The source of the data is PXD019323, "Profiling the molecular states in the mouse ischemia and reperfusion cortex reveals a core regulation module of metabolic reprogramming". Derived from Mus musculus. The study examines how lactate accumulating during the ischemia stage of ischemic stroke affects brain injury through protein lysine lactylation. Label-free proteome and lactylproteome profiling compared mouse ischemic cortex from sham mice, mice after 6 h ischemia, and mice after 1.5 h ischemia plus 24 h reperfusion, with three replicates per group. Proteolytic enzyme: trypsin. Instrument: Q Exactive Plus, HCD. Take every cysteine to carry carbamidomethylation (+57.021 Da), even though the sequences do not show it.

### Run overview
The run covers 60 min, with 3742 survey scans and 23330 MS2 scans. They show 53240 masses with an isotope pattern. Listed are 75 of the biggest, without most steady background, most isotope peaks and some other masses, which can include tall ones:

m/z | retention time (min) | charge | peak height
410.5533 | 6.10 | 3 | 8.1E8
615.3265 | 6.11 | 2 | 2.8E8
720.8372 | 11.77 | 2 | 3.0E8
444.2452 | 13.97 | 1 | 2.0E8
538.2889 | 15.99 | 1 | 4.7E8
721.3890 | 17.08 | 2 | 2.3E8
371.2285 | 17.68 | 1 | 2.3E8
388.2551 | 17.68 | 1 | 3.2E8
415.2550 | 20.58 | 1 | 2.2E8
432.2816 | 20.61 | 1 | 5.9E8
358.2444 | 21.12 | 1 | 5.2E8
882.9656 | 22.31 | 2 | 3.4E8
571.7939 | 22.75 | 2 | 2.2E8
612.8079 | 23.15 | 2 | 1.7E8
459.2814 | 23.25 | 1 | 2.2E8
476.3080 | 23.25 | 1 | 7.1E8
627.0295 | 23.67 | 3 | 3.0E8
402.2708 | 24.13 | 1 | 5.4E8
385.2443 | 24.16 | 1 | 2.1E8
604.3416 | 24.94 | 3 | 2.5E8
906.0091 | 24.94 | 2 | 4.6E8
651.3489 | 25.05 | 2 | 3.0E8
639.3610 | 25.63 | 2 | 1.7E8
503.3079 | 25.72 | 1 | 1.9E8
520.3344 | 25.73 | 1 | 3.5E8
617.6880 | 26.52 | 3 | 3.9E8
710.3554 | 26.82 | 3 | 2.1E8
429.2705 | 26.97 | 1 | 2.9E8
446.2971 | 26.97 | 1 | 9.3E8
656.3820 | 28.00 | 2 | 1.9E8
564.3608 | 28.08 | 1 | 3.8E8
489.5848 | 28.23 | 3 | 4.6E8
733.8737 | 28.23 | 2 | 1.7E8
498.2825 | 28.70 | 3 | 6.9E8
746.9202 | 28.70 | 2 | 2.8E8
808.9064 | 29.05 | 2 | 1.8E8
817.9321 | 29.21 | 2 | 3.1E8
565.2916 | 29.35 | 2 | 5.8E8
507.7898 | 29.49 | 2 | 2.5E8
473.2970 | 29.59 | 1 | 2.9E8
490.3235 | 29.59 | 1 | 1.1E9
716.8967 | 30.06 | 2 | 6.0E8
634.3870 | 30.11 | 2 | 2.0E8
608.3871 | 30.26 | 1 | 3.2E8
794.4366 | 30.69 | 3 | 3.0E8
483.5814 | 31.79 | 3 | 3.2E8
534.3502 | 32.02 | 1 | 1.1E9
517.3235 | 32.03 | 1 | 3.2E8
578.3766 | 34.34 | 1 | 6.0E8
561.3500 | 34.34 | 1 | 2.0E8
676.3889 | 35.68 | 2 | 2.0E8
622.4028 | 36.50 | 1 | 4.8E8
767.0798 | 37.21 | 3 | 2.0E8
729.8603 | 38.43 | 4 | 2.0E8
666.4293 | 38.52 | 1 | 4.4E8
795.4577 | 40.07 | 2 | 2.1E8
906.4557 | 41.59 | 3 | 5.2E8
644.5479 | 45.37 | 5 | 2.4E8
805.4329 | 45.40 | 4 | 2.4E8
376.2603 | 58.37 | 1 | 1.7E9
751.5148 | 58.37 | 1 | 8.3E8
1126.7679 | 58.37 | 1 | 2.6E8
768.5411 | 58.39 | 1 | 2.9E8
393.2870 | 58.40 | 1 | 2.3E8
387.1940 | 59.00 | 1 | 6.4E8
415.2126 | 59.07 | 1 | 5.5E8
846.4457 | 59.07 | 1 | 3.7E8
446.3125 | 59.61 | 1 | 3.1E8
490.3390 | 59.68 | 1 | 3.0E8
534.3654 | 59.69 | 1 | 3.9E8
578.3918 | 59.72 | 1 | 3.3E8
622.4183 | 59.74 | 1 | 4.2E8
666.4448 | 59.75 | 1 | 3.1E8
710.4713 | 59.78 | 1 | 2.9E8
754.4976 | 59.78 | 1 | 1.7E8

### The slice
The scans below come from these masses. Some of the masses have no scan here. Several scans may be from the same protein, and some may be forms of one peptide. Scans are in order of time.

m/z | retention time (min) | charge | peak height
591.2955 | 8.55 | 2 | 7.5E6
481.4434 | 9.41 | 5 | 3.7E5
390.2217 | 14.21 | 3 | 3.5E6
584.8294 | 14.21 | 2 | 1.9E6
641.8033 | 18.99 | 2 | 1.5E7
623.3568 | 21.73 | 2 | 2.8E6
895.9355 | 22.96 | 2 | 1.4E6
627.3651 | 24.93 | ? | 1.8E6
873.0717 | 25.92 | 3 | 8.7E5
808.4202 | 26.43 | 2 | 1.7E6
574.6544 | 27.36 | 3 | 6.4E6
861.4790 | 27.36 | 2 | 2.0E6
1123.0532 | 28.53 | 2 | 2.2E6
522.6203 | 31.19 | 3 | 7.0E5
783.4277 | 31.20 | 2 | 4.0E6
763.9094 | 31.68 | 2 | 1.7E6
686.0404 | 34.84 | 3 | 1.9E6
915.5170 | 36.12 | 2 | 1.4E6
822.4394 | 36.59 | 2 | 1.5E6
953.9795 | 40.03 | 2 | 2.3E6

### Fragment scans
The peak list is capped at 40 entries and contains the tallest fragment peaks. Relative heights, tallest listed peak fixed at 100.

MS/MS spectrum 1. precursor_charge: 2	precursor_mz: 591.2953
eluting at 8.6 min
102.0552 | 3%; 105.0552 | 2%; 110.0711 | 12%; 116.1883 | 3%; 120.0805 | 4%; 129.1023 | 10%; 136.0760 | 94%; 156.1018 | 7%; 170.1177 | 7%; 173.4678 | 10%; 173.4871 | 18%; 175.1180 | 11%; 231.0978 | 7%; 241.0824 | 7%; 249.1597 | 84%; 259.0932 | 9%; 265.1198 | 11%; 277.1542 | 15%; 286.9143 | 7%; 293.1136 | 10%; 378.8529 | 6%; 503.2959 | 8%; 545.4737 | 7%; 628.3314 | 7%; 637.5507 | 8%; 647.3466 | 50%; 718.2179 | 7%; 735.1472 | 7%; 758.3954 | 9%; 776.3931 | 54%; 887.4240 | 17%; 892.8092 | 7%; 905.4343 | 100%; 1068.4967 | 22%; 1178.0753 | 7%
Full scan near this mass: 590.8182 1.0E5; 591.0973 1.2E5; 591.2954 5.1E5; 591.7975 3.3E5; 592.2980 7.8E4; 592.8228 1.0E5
Suggested sequence: LYEEGSNK(+86.04)R
Probability: 90%
From: Proteasome subunit alpha type-3 (Psma3, O70435)
Interpreted peaks: 102.0552 imm E | 136.0760 imm Y | 175.1180 y1+ | 231.0978 internal-EE-CO | 241.0824 internal-EE-H2O | 249.1597 a2+ | 259.0932 internal-EE | 265.1198 internal-YE-CO | 277.1542 b2+ | 293.1136 internal-YE | 503.2959 y3+ | 647.3466 y5+ | 776.3931 y6+ | 887.4240 y7-H2O+ | 905.4343 y7+ | 1068.4967 y8+

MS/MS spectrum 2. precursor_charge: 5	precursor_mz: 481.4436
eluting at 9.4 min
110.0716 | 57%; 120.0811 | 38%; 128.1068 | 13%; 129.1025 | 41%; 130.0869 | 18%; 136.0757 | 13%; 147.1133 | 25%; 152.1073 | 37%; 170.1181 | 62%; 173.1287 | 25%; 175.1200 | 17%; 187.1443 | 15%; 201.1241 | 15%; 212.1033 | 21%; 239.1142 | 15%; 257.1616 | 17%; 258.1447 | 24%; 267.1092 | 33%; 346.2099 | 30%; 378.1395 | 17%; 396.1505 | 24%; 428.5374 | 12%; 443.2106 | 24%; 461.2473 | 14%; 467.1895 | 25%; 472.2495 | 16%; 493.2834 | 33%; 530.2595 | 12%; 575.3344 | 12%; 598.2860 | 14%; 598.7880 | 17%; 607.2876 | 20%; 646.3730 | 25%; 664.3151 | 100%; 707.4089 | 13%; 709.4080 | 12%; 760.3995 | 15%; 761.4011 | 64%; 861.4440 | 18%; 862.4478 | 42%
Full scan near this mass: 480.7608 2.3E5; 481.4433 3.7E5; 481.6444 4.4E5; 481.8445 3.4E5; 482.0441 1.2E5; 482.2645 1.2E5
Suggested sequence: HEEAPGHRPTTNPNASK(+86.04)FAQK
Probability: 40%
From: Cysteine and glycine-rich protein 1 (Csrp1, P97315), if the peptide is right
Interpreted peaks: 110.0716 imm H | 120.0811 imm F | 129.1025 y1-H2O+ | 130.0869 y1-NH3+ | 147.1133 y1+ | 212.1033 internal-NP | 239.1142 a2+ | 257.1616 y2-H2O+ | 258.1447 y2-NH3+ | 267.1092 b2+ | 346.2099 y3+ | 378.1395 b3-H2O+ | 396.1505 b3+ | 443.2106 b12+++ | 467.1895 b4+ | 493.2834 y4+ | 598.2860 b11-H2O++ | 598.7880 b11-H2O++ M+1 | 607.2876 b11++ | 664.3151 b12++ | 707.4089 y5+

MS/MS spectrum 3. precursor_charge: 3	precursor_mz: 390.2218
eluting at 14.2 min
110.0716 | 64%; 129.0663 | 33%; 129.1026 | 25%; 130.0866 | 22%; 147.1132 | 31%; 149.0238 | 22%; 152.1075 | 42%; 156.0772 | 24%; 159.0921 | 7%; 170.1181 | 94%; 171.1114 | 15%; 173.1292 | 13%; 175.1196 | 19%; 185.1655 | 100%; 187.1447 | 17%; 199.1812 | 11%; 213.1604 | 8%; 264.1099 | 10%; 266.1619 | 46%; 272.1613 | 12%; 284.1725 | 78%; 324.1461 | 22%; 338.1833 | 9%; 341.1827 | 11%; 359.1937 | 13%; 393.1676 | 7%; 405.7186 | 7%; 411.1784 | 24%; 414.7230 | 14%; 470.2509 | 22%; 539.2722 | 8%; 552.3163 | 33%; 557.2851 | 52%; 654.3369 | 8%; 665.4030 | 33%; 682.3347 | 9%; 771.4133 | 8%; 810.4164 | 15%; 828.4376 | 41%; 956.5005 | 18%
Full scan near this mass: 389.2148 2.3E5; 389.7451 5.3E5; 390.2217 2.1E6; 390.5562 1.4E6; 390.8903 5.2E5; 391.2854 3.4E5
Suggested sequence: VIGAGK(+86.04)SWHK
Probability: 90%
From: Cysteine and glycine-rich protein 1 (Csrp1, P97315)
Interpreted peaks: 110.0716 imm H | 129.0663 internal-GA | 129.1026 y1-H2O+ | 130.0866 y1-NH3+ | 147.1132 y1+ | 159.0921 imm W | 171.1114 internal-IG | 185.1655 a2+ | 213.1604 b2+ | 266.1619 y2-H2O+ | 272.1613 internal-GK(+86.04) | 284.1725 y2+ | 324.1461 internal-WH | 341.1827 internal-GK(+86.04)S-H2O | 359.1937 internal-GK(+86.04)S | 393.1676 internal-SWH-H2O | 405.7186 y6-H2O++ | 411.1784 internal-SWH | 414.7230 y6++ | 470.2509 y3+ | 539.2722 y4-H2O+ | 557.2851 y4+ | 771.4133 y5+ | 828.4376 y6+ | 956.5005 y8+

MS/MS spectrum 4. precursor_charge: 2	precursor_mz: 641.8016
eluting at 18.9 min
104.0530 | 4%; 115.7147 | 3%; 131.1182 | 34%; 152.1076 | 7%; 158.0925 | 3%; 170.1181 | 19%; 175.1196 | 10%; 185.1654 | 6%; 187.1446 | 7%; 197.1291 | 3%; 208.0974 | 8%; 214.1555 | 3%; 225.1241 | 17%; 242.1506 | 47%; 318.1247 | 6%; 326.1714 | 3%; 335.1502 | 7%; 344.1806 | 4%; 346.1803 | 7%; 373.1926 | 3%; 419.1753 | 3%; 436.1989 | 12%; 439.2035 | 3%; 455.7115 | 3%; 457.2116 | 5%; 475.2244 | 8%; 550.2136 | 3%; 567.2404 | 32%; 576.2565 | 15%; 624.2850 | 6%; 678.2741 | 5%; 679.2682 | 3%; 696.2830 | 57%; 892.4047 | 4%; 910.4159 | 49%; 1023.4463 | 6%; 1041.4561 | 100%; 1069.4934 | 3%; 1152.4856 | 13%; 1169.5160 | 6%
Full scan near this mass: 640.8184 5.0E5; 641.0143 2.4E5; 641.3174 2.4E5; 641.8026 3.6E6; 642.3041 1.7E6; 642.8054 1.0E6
Suggested sequence: LQMK(+86.04)EMTCR
Probability: 90%
From: Proteasome subunit alpha type-3 (Psma3, O70435)
Interpreted peaks: 104.0530 imm M | 158.0925 y1-NH3+ | 175.1196 y1+ | 214.1555 a2+ | 225.1241 b2-NH3+ | 242.1506 b2+ | 318.1247 y2-NH3+ | 326.1714 internal-K(+86.04)E-H2O | 335.1502 y2+ | 344.1806 internal-K(+86.04)E | 346.1803 internal-MK(+86.04) | 373.1926 b3+ | 419.1753 y3-NH3+ | 436.1989 y3+ | 455.7115 y6++ | 457.2116 internal-MK(+86.04)E-H2O | 475.2244 internal-MK(+86.04)E | 550.2136 y4-NH3+ | 567.2404 y4+ | 576.2565 y8-H2O++ | 678.2741 y5-H2O+ | 696.2830 y5+ | 892.4047 y6-H2O+ | 910.4159 y6+ | 1023.4463 y7-H2O+ | 1041.4561 y7+ | 1152.4856 y8-NH3+ | 1169.5160 y8+

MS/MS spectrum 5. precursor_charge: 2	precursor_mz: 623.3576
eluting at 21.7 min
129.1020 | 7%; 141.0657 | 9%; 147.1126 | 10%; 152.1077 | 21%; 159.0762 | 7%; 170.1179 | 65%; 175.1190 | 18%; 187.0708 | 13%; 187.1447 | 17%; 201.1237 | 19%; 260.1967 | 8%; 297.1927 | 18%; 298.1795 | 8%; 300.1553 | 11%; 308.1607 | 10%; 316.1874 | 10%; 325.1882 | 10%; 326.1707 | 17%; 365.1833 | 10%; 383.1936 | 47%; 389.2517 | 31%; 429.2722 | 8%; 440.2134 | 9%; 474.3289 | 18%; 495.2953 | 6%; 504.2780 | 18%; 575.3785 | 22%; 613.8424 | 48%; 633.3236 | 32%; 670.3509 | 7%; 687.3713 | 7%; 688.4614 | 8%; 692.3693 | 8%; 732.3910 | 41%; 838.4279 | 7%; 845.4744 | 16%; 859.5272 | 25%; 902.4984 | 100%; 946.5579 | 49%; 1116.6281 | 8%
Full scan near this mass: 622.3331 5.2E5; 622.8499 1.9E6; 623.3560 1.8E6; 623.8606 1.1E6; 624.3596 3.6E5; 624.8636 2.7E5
Suggested sequence: ADISGNITK(+86.04)IK
Probability: 90%
From: Glycolipid transfer protein (Gltp, Q9JL62)
Interpreted peaks: 129.1020 y1-H2O+ | 147.1126 y1+ | 159.0762 a2+ | 187.0708 b2+ | 260.1967 y2+ | 300.1553 b3+ | 429.2722 internal-ITK(+86.04) | 474.3289 y3+ | 575.3785 y4+ | 688.4614 y5+ | 859.5272 y7+ | 946.5579 y8+

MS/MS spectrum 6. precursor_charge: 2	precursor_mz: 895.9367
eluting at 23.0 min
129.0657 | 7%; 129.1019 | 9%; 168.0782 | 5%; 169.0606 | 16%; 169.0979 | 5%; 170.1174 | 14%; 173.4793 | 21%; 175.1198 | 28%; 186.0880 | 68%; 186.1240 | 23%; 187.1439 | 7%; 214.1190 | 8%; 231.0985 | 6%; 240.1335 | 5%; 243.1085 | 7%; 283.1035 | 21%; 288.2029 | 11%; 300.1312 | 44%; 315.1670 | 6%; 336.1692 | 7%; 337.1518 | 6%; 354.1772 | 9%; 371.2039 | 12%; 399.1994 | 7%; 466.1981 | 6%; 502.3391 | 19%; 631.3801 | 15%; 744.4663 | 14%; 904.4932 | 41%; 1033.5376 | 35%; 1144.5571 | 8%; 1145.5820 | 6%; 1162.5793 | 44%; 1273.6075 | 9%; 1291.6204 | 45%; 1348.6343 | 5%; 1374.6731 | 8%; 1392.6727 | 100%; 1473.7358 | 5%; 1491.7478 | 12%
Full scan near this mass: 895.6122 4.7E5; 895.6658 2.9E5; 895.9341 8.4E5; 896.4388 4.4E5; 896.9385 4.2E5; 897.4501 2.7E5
Suggested sequence: GQNVTEEECLEK(+86.04)IR
Probability: 90%
From: Glycolipid transfer protein (Gltp, Q9JL62)
Interpreted peaks: 168.0782 b2-H2O+ | 169.0606 b2-NH3+ | 175.1198 y1+ | 186.0880 b2+ | 186.1240 internal-NV-CO | 214.1190 internal-NV | 231.0985 internal-TE | 243.1085 internal-QN | 283.1035 b3-NH3+ | 288.2029 y2+ | 300.1312 b3+ | 315.1670 internal-NVT | 371.2039 a4+ | 399.1994 b4+ | 502.3391 y3+ | 631.3801 y4+ | 744.4663 y5+ | 904.4932 y6+ | 1033.5376 y7+ | 1162.5793 y8+ | 1273.6075 y9-H2O+ | 1291.6204 y9+ | 1374.6731 y10-H2O+ | 1392.6727 y10+ | 1473.7358 y11-H2O+ | 1491.7478 y11+

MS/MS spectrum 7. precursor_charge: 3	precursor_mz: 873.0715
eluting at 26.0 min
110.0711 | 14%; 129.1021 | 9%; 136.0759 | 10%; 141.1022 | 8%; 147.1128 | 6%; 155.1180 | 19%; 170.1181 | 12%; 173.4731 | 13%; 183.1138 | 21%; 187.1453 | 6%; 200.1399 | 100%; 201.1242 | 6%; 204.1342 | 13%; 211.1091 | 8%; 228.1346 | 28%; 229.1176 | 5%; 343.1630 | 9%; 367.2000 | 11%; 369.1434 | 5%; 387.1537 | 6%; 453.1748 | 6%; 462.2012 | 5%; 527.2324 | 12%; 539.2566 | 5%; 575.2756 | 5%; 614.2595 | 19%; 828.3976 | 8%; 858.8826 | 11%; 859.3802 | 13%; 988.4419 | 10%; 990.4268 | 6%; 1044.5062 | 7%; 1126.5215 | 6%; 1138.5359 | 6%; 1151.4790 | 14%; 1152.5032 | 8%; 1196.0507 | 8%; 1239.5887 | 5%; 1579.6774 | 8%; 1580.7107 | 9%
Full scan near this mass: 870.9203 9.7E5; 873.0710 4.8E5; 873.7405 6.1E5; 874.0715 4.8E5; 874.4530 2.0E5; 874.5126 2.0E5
Suggested sequence: NLDSTTVAVHGEEIYCK(+86.04)SCYGK
Probability: 90%
From: Cysteine and glycine-rich protein 1 (Csrp1, P97315)
Interpreted peaks: 110.0711 imm H | 129.1021 y1-H2O+ | 136.0759 imm Y | 147.1128 y1+ | 183.1138 internal-TV-H2O | 200.1399 a2+ | 201.1242 internal-TV | 204.1342 y2+ | 211.1091 b2-NH3+ | 228.1346 b2+ | 229.1176 internal-LD | 343.1630 b3+ | 367.2000 y3+ | 453.1748 internal-HGEE | 462.2012 internal-CK(+86.04)S | 527.2324 y4+ | 614.2595 y5+ | 828.3976 y6+ | 858.8826 y13++ | 859.3802 y13++ M+1 | 988.4419 y7+ | 1151.4790 y8+ | 1579.6774 y12+

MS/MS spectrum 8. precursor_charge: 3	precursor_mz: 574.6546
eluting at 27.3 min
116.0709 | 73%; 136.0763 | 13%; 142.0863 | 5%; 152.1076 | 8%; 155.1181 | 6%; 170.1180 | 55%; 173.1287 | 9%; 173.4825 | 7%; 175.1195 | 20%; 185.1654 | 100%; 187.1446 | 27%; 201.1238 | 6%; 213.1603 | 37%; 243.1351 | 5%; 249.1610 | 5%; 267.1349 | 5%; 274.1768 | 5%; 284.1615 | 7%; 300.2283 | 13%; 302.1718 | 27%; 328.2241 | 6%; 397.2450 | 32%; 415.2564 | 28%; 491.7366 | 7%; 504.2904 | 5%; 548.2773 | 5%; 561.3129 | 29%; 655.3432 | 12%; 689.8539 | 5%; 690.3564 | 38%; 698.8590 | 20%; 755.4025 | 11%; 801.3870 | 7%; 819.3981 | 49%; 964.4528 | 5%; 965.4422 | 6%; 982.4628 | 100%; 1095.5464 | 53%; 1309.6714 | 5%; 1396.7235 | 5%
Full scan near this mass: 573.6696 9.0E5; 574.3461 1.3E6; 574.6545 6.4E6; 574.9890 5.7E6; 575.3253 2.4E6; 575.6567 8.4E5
Suggested sequence: LVLSK(+86.04)LYEEGSNKR
Probability: 90%
From: Proteasome subunit alpha type-3 (Psma3, O70435)
Interpreted peaks: 136.0763 imm Y | 173.1287 internal-LS-CO | 175.1195 y1+ | 185.1654 a2+ | 201.1238 internal-LS | 213.1603 b2+ | 274.1768 internal-SK(+86.04)-CO | 284.1615 internal-SK(+86.04)-H2O | 300.2283 internal-K(+86.04)L-CO | 302.1718 internal-SK(+86.04) | 328.2241 internal-K(+86.04)L | 397.2450 internal-LSK(+86.04)-H2O | 415.2564 internal-LSK(+86.04) | 491.7366 y8++ | 504.2904 y4+ | 548.2773 y9++ | 561.3129 y5+ | 655.3432 y10++ | 689.8539 y11-H2O++ | 690.3564 y6+ | 698.8590 y11++ | 755.4025 y12++ | 801.3870 y7-H2O+ | 819.3981 y7+ | 964.4528 y8-H2O+ | 965.4422 y8-NH3+ | 982.4628 y8+ | 1095.5464 y9+ | 1309.6714 y10+ | 1396.7235 y11+

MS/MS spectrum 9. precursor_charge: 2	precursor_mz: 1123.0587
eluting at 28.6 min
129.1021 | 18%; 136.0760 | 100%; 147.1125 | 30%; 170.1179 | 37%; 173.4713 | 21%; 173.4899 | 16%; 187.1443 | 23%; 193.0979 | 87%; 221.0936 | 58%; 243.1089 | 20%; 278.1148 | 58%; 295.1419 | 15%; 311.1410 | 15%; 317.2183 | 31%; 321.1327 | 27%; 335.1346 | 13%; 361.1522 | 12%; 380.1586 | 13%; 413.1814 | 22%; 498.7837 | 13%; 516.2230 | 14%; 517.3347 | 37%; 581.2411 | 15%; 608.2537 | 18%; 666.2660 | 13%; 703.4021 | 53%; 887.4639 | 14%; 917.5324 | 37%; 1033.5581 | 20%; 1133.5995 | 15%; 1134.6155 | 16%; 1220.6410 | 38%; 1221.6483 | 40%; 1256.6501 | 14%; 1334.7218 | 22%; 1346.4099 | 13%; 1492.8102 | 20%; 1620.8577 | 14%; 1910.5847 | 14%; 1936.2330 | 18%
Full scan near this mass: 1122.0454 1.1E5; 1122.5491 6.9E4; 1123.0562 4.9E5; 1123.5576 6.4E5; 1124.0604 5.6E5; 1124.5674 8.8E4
Suggested sequence: GYGYGQGAGTLSTDK(+86.04)GESLGIK
Probability: 40%
From: Cysteine and glycine-rich protein 1 (Csrp1, P97315), if the peptide is right
Interpreted peaks: 129.1021 y1-H2O+ | 136.0760 imm Y | 147.1125 y1+ | 193.0979 a2+ | 221.0936 b2+ | 243.1089 internal-GQG | 278.1148 b3+ | 317.2183 y3+ | 517.3347 y5+ | 608.2537 b6-H2O+ | 703.4021 y7+ | 917.5324 y8+ | 1133.5995 y10+ | 1220.6410 y11+ | 1221.6483 y11+ M+1

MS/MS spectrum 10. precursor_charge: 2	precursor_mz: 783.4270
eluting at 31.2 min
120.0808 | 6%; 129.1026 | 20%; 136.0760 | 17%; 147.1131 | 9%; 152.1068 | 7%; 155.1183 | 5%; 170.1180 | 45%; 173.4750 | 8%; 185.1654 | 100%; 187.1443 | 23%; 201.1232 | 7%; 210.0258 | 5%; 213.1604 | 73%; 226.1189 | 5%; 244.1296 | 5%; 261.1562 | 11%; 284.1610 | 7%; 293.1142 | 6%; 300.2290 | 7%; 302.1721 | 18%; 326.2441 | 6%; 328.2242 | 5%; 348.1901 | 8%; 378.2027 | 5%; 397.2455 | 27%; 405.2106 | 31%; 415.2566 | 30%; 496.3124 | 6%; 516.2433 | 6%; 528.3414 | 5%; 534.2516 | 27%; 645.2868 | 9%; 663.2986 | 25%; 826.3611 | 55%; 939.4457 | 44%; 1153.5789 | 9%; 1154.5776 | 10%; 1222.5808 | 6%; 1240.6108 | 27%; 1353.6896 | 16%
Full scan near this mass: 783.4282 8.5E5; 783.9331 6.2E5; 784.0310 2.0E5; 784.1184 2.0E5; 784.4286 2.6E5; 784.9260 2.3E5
Compared with scan 8, this peptide measures about 156.10 Da lighter. Recurring here: that scan's b2+. Moved by the same mass: scan 8's y4+ to 348.1901 (y3+ here), y5+ to 405.2106 (y4+ here), y6+ to 534.2516 (y5+ here), y7+ to 663.2986 (y6+ here), y8+ to 826.3611 (y7+ here).
Suggested sequence: LVLSK(+86.04)LYEEGSNK
Probability: 90%
From: Proteasome subunit alpha type-3 (Psma3, O70435)
Interpreted peaks: 129.1026 y1-H2O+ | 136.0760 imm Y | 147.1131 y1+ | 185.1654 a2+ | 201.1232 internal-LS | 213.1604 b2+ | 244.1296 y2-NH3+ | 261.1562 y2+ | 284.1610 internal-SK(+86.04)-H2O | 293.1142 internal-YE | 300.2290 internal-K(+86.04)L-CO | 302.1721 internal-SK(+86.04) | 326.2441 b3+ | 328.2242 internal-K(+86.04)L | 348.1901 y3+ | 397.2455 internal-LSK(+86.04)-H2O | 405.2106 y4+ | 415.2566 internal-LSK(+86.04) | 516.2433 y5-H2O+ | 528.3414 internal-LSK(+86.04)L | 534.2516 y5+ | 645.2868 y6-H2O+ | 663.2986 y6+ | 826.3611 y7+ | 939.4457 y8+ | 1153.5789 y9+ | 1154.5776 y9+ M+1 | 1240.6108 y10+ | 1353.6896 y11+

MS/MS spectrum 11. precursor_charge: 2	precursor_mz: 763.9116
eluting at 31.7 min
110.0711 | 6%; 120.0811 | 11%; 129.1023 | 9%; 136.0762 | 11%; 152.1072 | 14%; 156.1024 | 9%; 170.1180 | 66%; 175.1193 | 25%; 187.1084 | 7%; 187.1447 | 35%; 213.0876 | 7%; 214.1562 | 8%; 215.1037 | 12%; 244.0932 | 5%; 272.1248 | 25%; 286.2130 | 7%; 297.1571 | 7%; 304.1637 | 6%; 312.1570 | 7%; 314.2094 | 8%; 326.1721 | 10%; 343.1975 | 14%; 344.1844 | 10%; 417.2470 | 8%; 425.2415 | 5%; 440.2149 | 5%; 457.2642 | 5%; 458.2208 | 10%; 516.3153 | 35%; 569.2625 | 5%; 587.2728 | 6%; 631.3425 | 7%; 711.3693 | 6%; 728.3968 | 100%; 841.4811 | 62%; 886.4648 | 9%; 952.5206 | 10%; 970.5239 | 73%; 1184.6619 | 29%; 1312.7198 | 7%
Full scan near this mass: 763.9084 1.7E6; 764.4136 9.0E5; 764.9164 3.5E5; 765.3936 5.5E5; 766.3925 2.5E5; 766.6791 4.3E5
Suggested sequence: VDGAK(+86.04)ELPDVLER
Probability: 90%
From: Prolyl endopeptidase (Prep, Q9QUR6)
Interpreted peaks: 175.1193 y1+ | 187.1084 a2+ | 213.0876 internal-PD | 215.1037 b2+ | 244.0932 internal-DGA | 272.1248 b3+ | 304.1637 y2+ | 312.1570 internal-PDV | 326.1721 internal-LPD | 343.1975 internal-GAK(+86.04) | 344.1844 internal-K(+86.04)E | 417.2470 y3+ | 425.2415 internal-LPDV | 457.2642 internal-K(+86.04)EL | 516.3153 y4+ | 631.3425 y5+ | 711.3693 y6-NH3+ | 728.3968 y6+ | 841.4811 y7+ | 952.5206 y8-H2O+ | 970.5239 y8+ | 1184.6619 y9+ | 1312.7198 y11+

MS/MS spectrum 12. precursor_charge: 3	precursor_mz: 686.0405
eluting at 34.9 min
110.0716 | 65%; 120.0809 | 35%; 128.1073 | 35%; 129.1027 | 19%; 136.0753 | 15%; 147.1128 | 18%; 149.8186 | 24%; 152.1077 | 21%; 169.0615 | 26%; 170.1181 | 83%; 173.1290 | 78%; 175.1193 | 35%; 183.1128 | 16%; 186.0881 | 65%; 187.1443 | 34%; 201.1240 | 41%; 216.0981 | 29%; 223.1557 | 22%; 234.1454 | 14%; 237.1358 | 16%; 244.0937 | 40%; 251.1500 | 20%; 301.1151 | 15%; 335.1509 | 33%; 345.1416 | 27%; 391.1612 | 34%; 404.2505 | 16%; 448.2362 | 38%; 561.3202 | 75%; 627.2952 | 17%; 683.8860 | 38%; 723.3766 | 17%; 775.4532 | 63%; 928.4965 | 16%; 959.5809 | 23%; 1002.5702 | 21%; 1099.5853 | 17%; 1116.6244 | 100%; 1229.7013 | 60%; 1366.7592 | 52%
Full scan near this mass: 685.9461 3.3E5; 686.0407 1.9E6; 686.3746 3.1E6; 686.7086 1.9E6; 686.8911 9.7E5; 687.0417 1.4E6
Suggested sequence: VTNEFVHINNLK(+86.04)LICR
Probability: 90%
From: Serine/threonine-protein phosphatase 6 catalytic subunit (Ppp6c, Q9CQR6)
Interpreted peaks: 110.0716 imm H | 120.0809 imm F | 173.1290 a2+ | 175.1193 y1+ | 183.1128 b2-H2O+ | 201.1240 b2+ | 216.0981 internal-TN | 223.1557 internal-HI-CO | 237.1358 internal-VH | 244.0937 internal-NE | 251.1500 internal-HI | 335.1509 y2+ | 345.1416 internal-TNE | 391.1612 internal-NEF | 448.2362 y3+ | 561.3202 y4+ | 683.8860 y10++ | 775.4532 y5+ | 928.4965 y14++ | 1002.5702 y7+ | 1099.5853 y8-NH3+ | 1116.6244 y8+ | 1229.7013 y9+ | 1366.7592 y10+

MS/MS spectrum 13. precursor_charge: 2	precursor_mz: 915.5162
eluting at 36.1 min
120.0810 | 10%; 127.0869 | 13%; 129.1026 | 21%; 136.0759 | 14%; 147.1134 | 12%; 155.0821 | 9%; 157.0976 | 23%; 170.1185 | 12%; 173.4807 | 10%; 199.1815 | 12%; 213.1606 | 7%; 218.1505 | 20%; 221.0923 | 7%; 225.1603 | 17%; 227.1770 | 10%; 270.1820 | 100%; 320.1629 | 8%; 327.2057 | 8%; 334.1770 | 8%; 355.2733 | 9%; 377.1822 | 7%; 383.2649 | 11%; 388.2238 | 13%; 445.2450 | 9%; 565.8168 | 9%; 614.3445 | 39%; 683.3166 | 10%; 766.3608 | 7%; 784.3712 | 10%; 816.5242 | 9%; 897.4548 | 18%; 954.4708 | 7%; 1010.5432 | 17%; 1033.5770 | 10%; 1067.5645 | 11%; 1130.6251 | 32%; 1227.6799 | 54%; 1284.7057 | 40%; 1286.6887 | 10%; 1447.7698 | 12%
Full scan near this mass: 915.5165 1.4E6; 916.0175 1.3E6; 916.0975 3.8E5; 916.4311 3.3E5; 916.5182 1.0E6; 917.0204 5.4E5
Suggested sequence: GVLLYGPPGCGK(+86.04)TLIAK
Probability: 90%
From: Outer mitochondrial transmembrane helix translocase (Atad1, Q9D5T0)
Interpreted peaks: 127.0869 internal-GP-CO | 129.1026 a2+ | 136.0759 imm Y | 147.1134 y1+ | 155.0821 internal-GP | 157.0976 b2+ | 199.1815 internal-LL-CO | 213.1606 internal-VL | 218.1505 y2+ | 221.0923 internal-YG | 227.1770 internal-LL | 270.1820 b3+ | 334.1770 internal-LYG | 355.2733 a4+ | 383.2649 b4+ | 565.8168 y10++ | 614.3445 y11++ | 683.3166 internal-PPGCGK(+86.04) | 816.5242 y7+ | 1033.5770 y9+ | 1130.6251 y10+ | 1227.6799 y11+ | 1284.7057 y12+ | 1447.7698 y13+

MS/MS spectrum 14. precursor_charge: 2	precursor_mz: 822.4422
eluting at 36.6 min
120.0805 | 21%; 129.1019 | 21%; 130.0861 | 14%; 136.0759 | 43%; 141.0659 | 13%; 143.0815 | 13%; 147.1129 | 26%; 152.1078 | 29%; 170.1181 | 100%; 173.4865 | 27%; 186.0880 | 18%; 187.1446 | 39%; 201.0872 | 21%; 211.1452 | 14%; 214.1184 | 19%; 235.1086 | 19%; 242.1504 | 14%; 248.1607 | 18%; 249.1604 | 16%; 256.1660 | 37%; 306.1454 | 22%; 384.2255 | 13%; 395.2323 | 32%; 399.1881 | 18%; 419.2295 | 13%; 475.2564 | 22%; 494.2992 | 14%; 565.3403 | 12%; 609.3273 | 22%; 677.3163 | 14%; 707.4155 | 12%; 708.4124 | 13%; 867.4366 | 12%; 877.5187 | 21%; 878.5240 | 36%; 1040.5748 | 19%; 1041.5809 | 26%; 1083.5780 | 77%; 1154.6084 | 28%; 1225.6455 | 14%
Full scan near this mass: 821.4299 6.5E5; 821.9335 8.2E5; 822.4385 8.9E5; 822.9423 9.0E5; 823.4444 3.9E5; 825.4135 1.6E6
Suggested sequence: AALYAAPYK(+86.04)SDFLK
Probability: 90%
From: Glycolipid transfer protein (Gltp, Q9JL62)
Interpreted peaks: 120.0805 imm F | 129.1019 y1-H2O+ | 130.0861 y1-NH3+ | 136.0759 imm Y | 143.0815 b2+ | 147.1129 y1+ | 256.1660 b3+ | 306.1454 internal-YAA | 419.2295 b4+ | 475.2564 internal-PYK(+86.04) | 609.3273 y5+ | 677.3163 internal-PYK(+86.04)SD | 1083.5780 y8+ | 1154.6084 y9+ | 1225.6455 y10+

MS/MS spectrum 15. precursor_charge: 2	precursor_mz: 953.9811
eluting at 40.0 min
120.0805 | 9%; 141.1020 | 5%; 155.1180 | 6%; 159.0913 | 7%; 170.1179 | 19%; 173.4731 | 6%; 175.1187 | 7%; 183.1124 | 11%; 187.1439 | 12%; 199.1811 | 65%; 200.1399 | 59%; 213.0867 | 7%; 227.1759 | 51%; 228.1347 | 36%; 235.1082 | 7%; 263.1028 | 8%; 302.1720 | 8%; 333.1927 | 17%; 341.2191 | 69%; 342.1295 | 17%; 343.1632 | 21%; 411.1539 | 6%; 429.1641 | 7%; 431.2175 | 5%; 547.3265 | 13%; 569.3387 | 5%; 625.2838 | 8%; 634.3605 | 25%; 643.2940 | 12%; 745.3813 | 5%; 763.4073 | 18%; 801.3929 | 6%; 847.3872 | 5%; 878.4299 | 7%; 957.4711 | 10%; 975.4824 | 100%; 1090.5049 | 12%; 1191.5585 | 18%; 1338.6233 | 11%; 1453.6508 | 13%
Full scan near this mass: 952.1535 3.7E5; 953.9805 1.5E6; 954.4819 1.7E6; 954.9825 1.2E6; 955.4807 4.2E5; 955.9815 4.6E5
Suggested sequence: LINIDFTDPDESK(+86.04)WK
Probability: 90%
From: Prolyl endopeptidase (Prep, Q9QUR6)
Interpreted peaks: 120.0805 imm F | 159.0913 imm W | 199.1811 a2+ | 200.1399 internal-IN-CO | 213.0867 internal-DP | 227.1759 b2+ | 228.1347 internal-IN | 235.1082 internal-DF-CO | 263.1028 internal-DF | 302.1720 internal-SK(+86.04) | 333.1927 y2+ | 341.2191 b3+ | 342.1295 internal-PDE | 343.1632 internal-NID | 429.1641 internal-TDPD | 431.2175 internal-ESK(+86.04) | 547.3265 y3+ | 569.3387 b5+ | 634.3605 y4+ | 643.2940 internal-PDESK(+86.04) | 745.3813 y5-H2O+ | 763.4073 y5+ | 878.4299 y6+ | 957.4711 y7-H2O+ | 975.4824 y7+ | 1090.5049 y8+ | 1191.5585 y9+ | 1338.6233 y10+ | 1453.6508 y11+

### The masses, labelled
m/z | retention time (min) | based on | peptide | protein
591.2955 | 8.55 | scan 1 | LYEEGSNK(+86.04)R | Psma3
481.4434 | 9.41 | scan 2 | HEEAPGHRPTTNPNASK(+86.04)FAQK (only a guess) | Csrp1, if the peptide is right
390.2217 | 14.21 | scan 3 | VIGAGK(+86.04)SWHK | Csrp1
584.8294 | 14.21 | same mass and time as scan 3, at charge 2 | VIGAGK(+86.04)SWHK | Csrp1
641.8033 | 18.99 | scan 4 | LQMK(+86.04)EMTCR | Psma3
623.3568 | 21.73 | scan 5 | ADISGNITK(+86.04)IK | Gltp
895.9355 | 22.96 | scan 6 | GQNVTEEECLEK(+86.04)IR | Gltp
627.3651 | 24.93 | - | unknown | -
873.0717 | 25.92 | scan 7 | NLDSTTVAVHGEEIYCK(+86.04)SCYGK | Csrp1
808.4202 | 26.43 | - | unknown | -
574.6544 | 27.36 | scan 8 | LVLSK(+86.04)LYEEGSNKR | Psma3
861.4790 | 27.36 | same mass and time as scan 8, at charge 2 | LVLSK(+86.04)LYEEGSNKR | Psma3
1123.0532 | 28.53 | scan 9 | GYGYGQGAGTLSTDK(+86.04)GESLGIK (only a guess) | Csrp1, if the peptide is right
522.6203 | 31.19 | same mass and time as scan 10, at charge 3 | LVLSK(+86.04)LYEEGSNK | Psma3
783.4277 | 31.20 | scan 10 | LVLSK(+86.04)LYEEGSNK | Psma3
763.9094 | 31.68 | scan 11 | VDGAK(+86.04)ELPDVLER | Prep
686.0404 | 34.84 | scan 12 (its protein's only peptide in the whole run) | VTNEFVHINNLK(+86.04)LICR | Ppp6c (rests on one peptide)
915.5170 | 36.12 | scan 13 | GVLLYGPPGCGK(+86.04)TLIAK | Atad1
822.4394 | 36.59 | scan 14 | AALYAAPYK(+86.04)SDFLK | Gltp
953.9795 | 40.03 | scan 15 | LINIDFTDPDESK(+86.04)WK | Prep

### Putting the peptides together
- Scans 1, 4, 8 and 10: 4 peptides of Proteasome subunit alpha type-3 (Psma3, O70435). These scans cover residues 53-66 and 180-188 of its 255 residues.
- Scans 3 and 7: 2 peptides of Cysteine and glycine-rich protein 1 (Csrp1, P97315). These scans cover residues 43-64 and 132-141 of its 193 residues. Scans 2 and 9 may belong here too.
- Scans 5, 6 and 14: 3 peptides of Glycolipid transfer protein (Gltp, Q9JL62). These scans cover residues 47-57, 150-163 and 168-181 of its 209 residues.
- Scans 11 and 15: 2 peptides of Prolyl endopeptidase (Prep, Q9QUR6). These scans cover residues 158-170 and 313-327 of its 710 residues.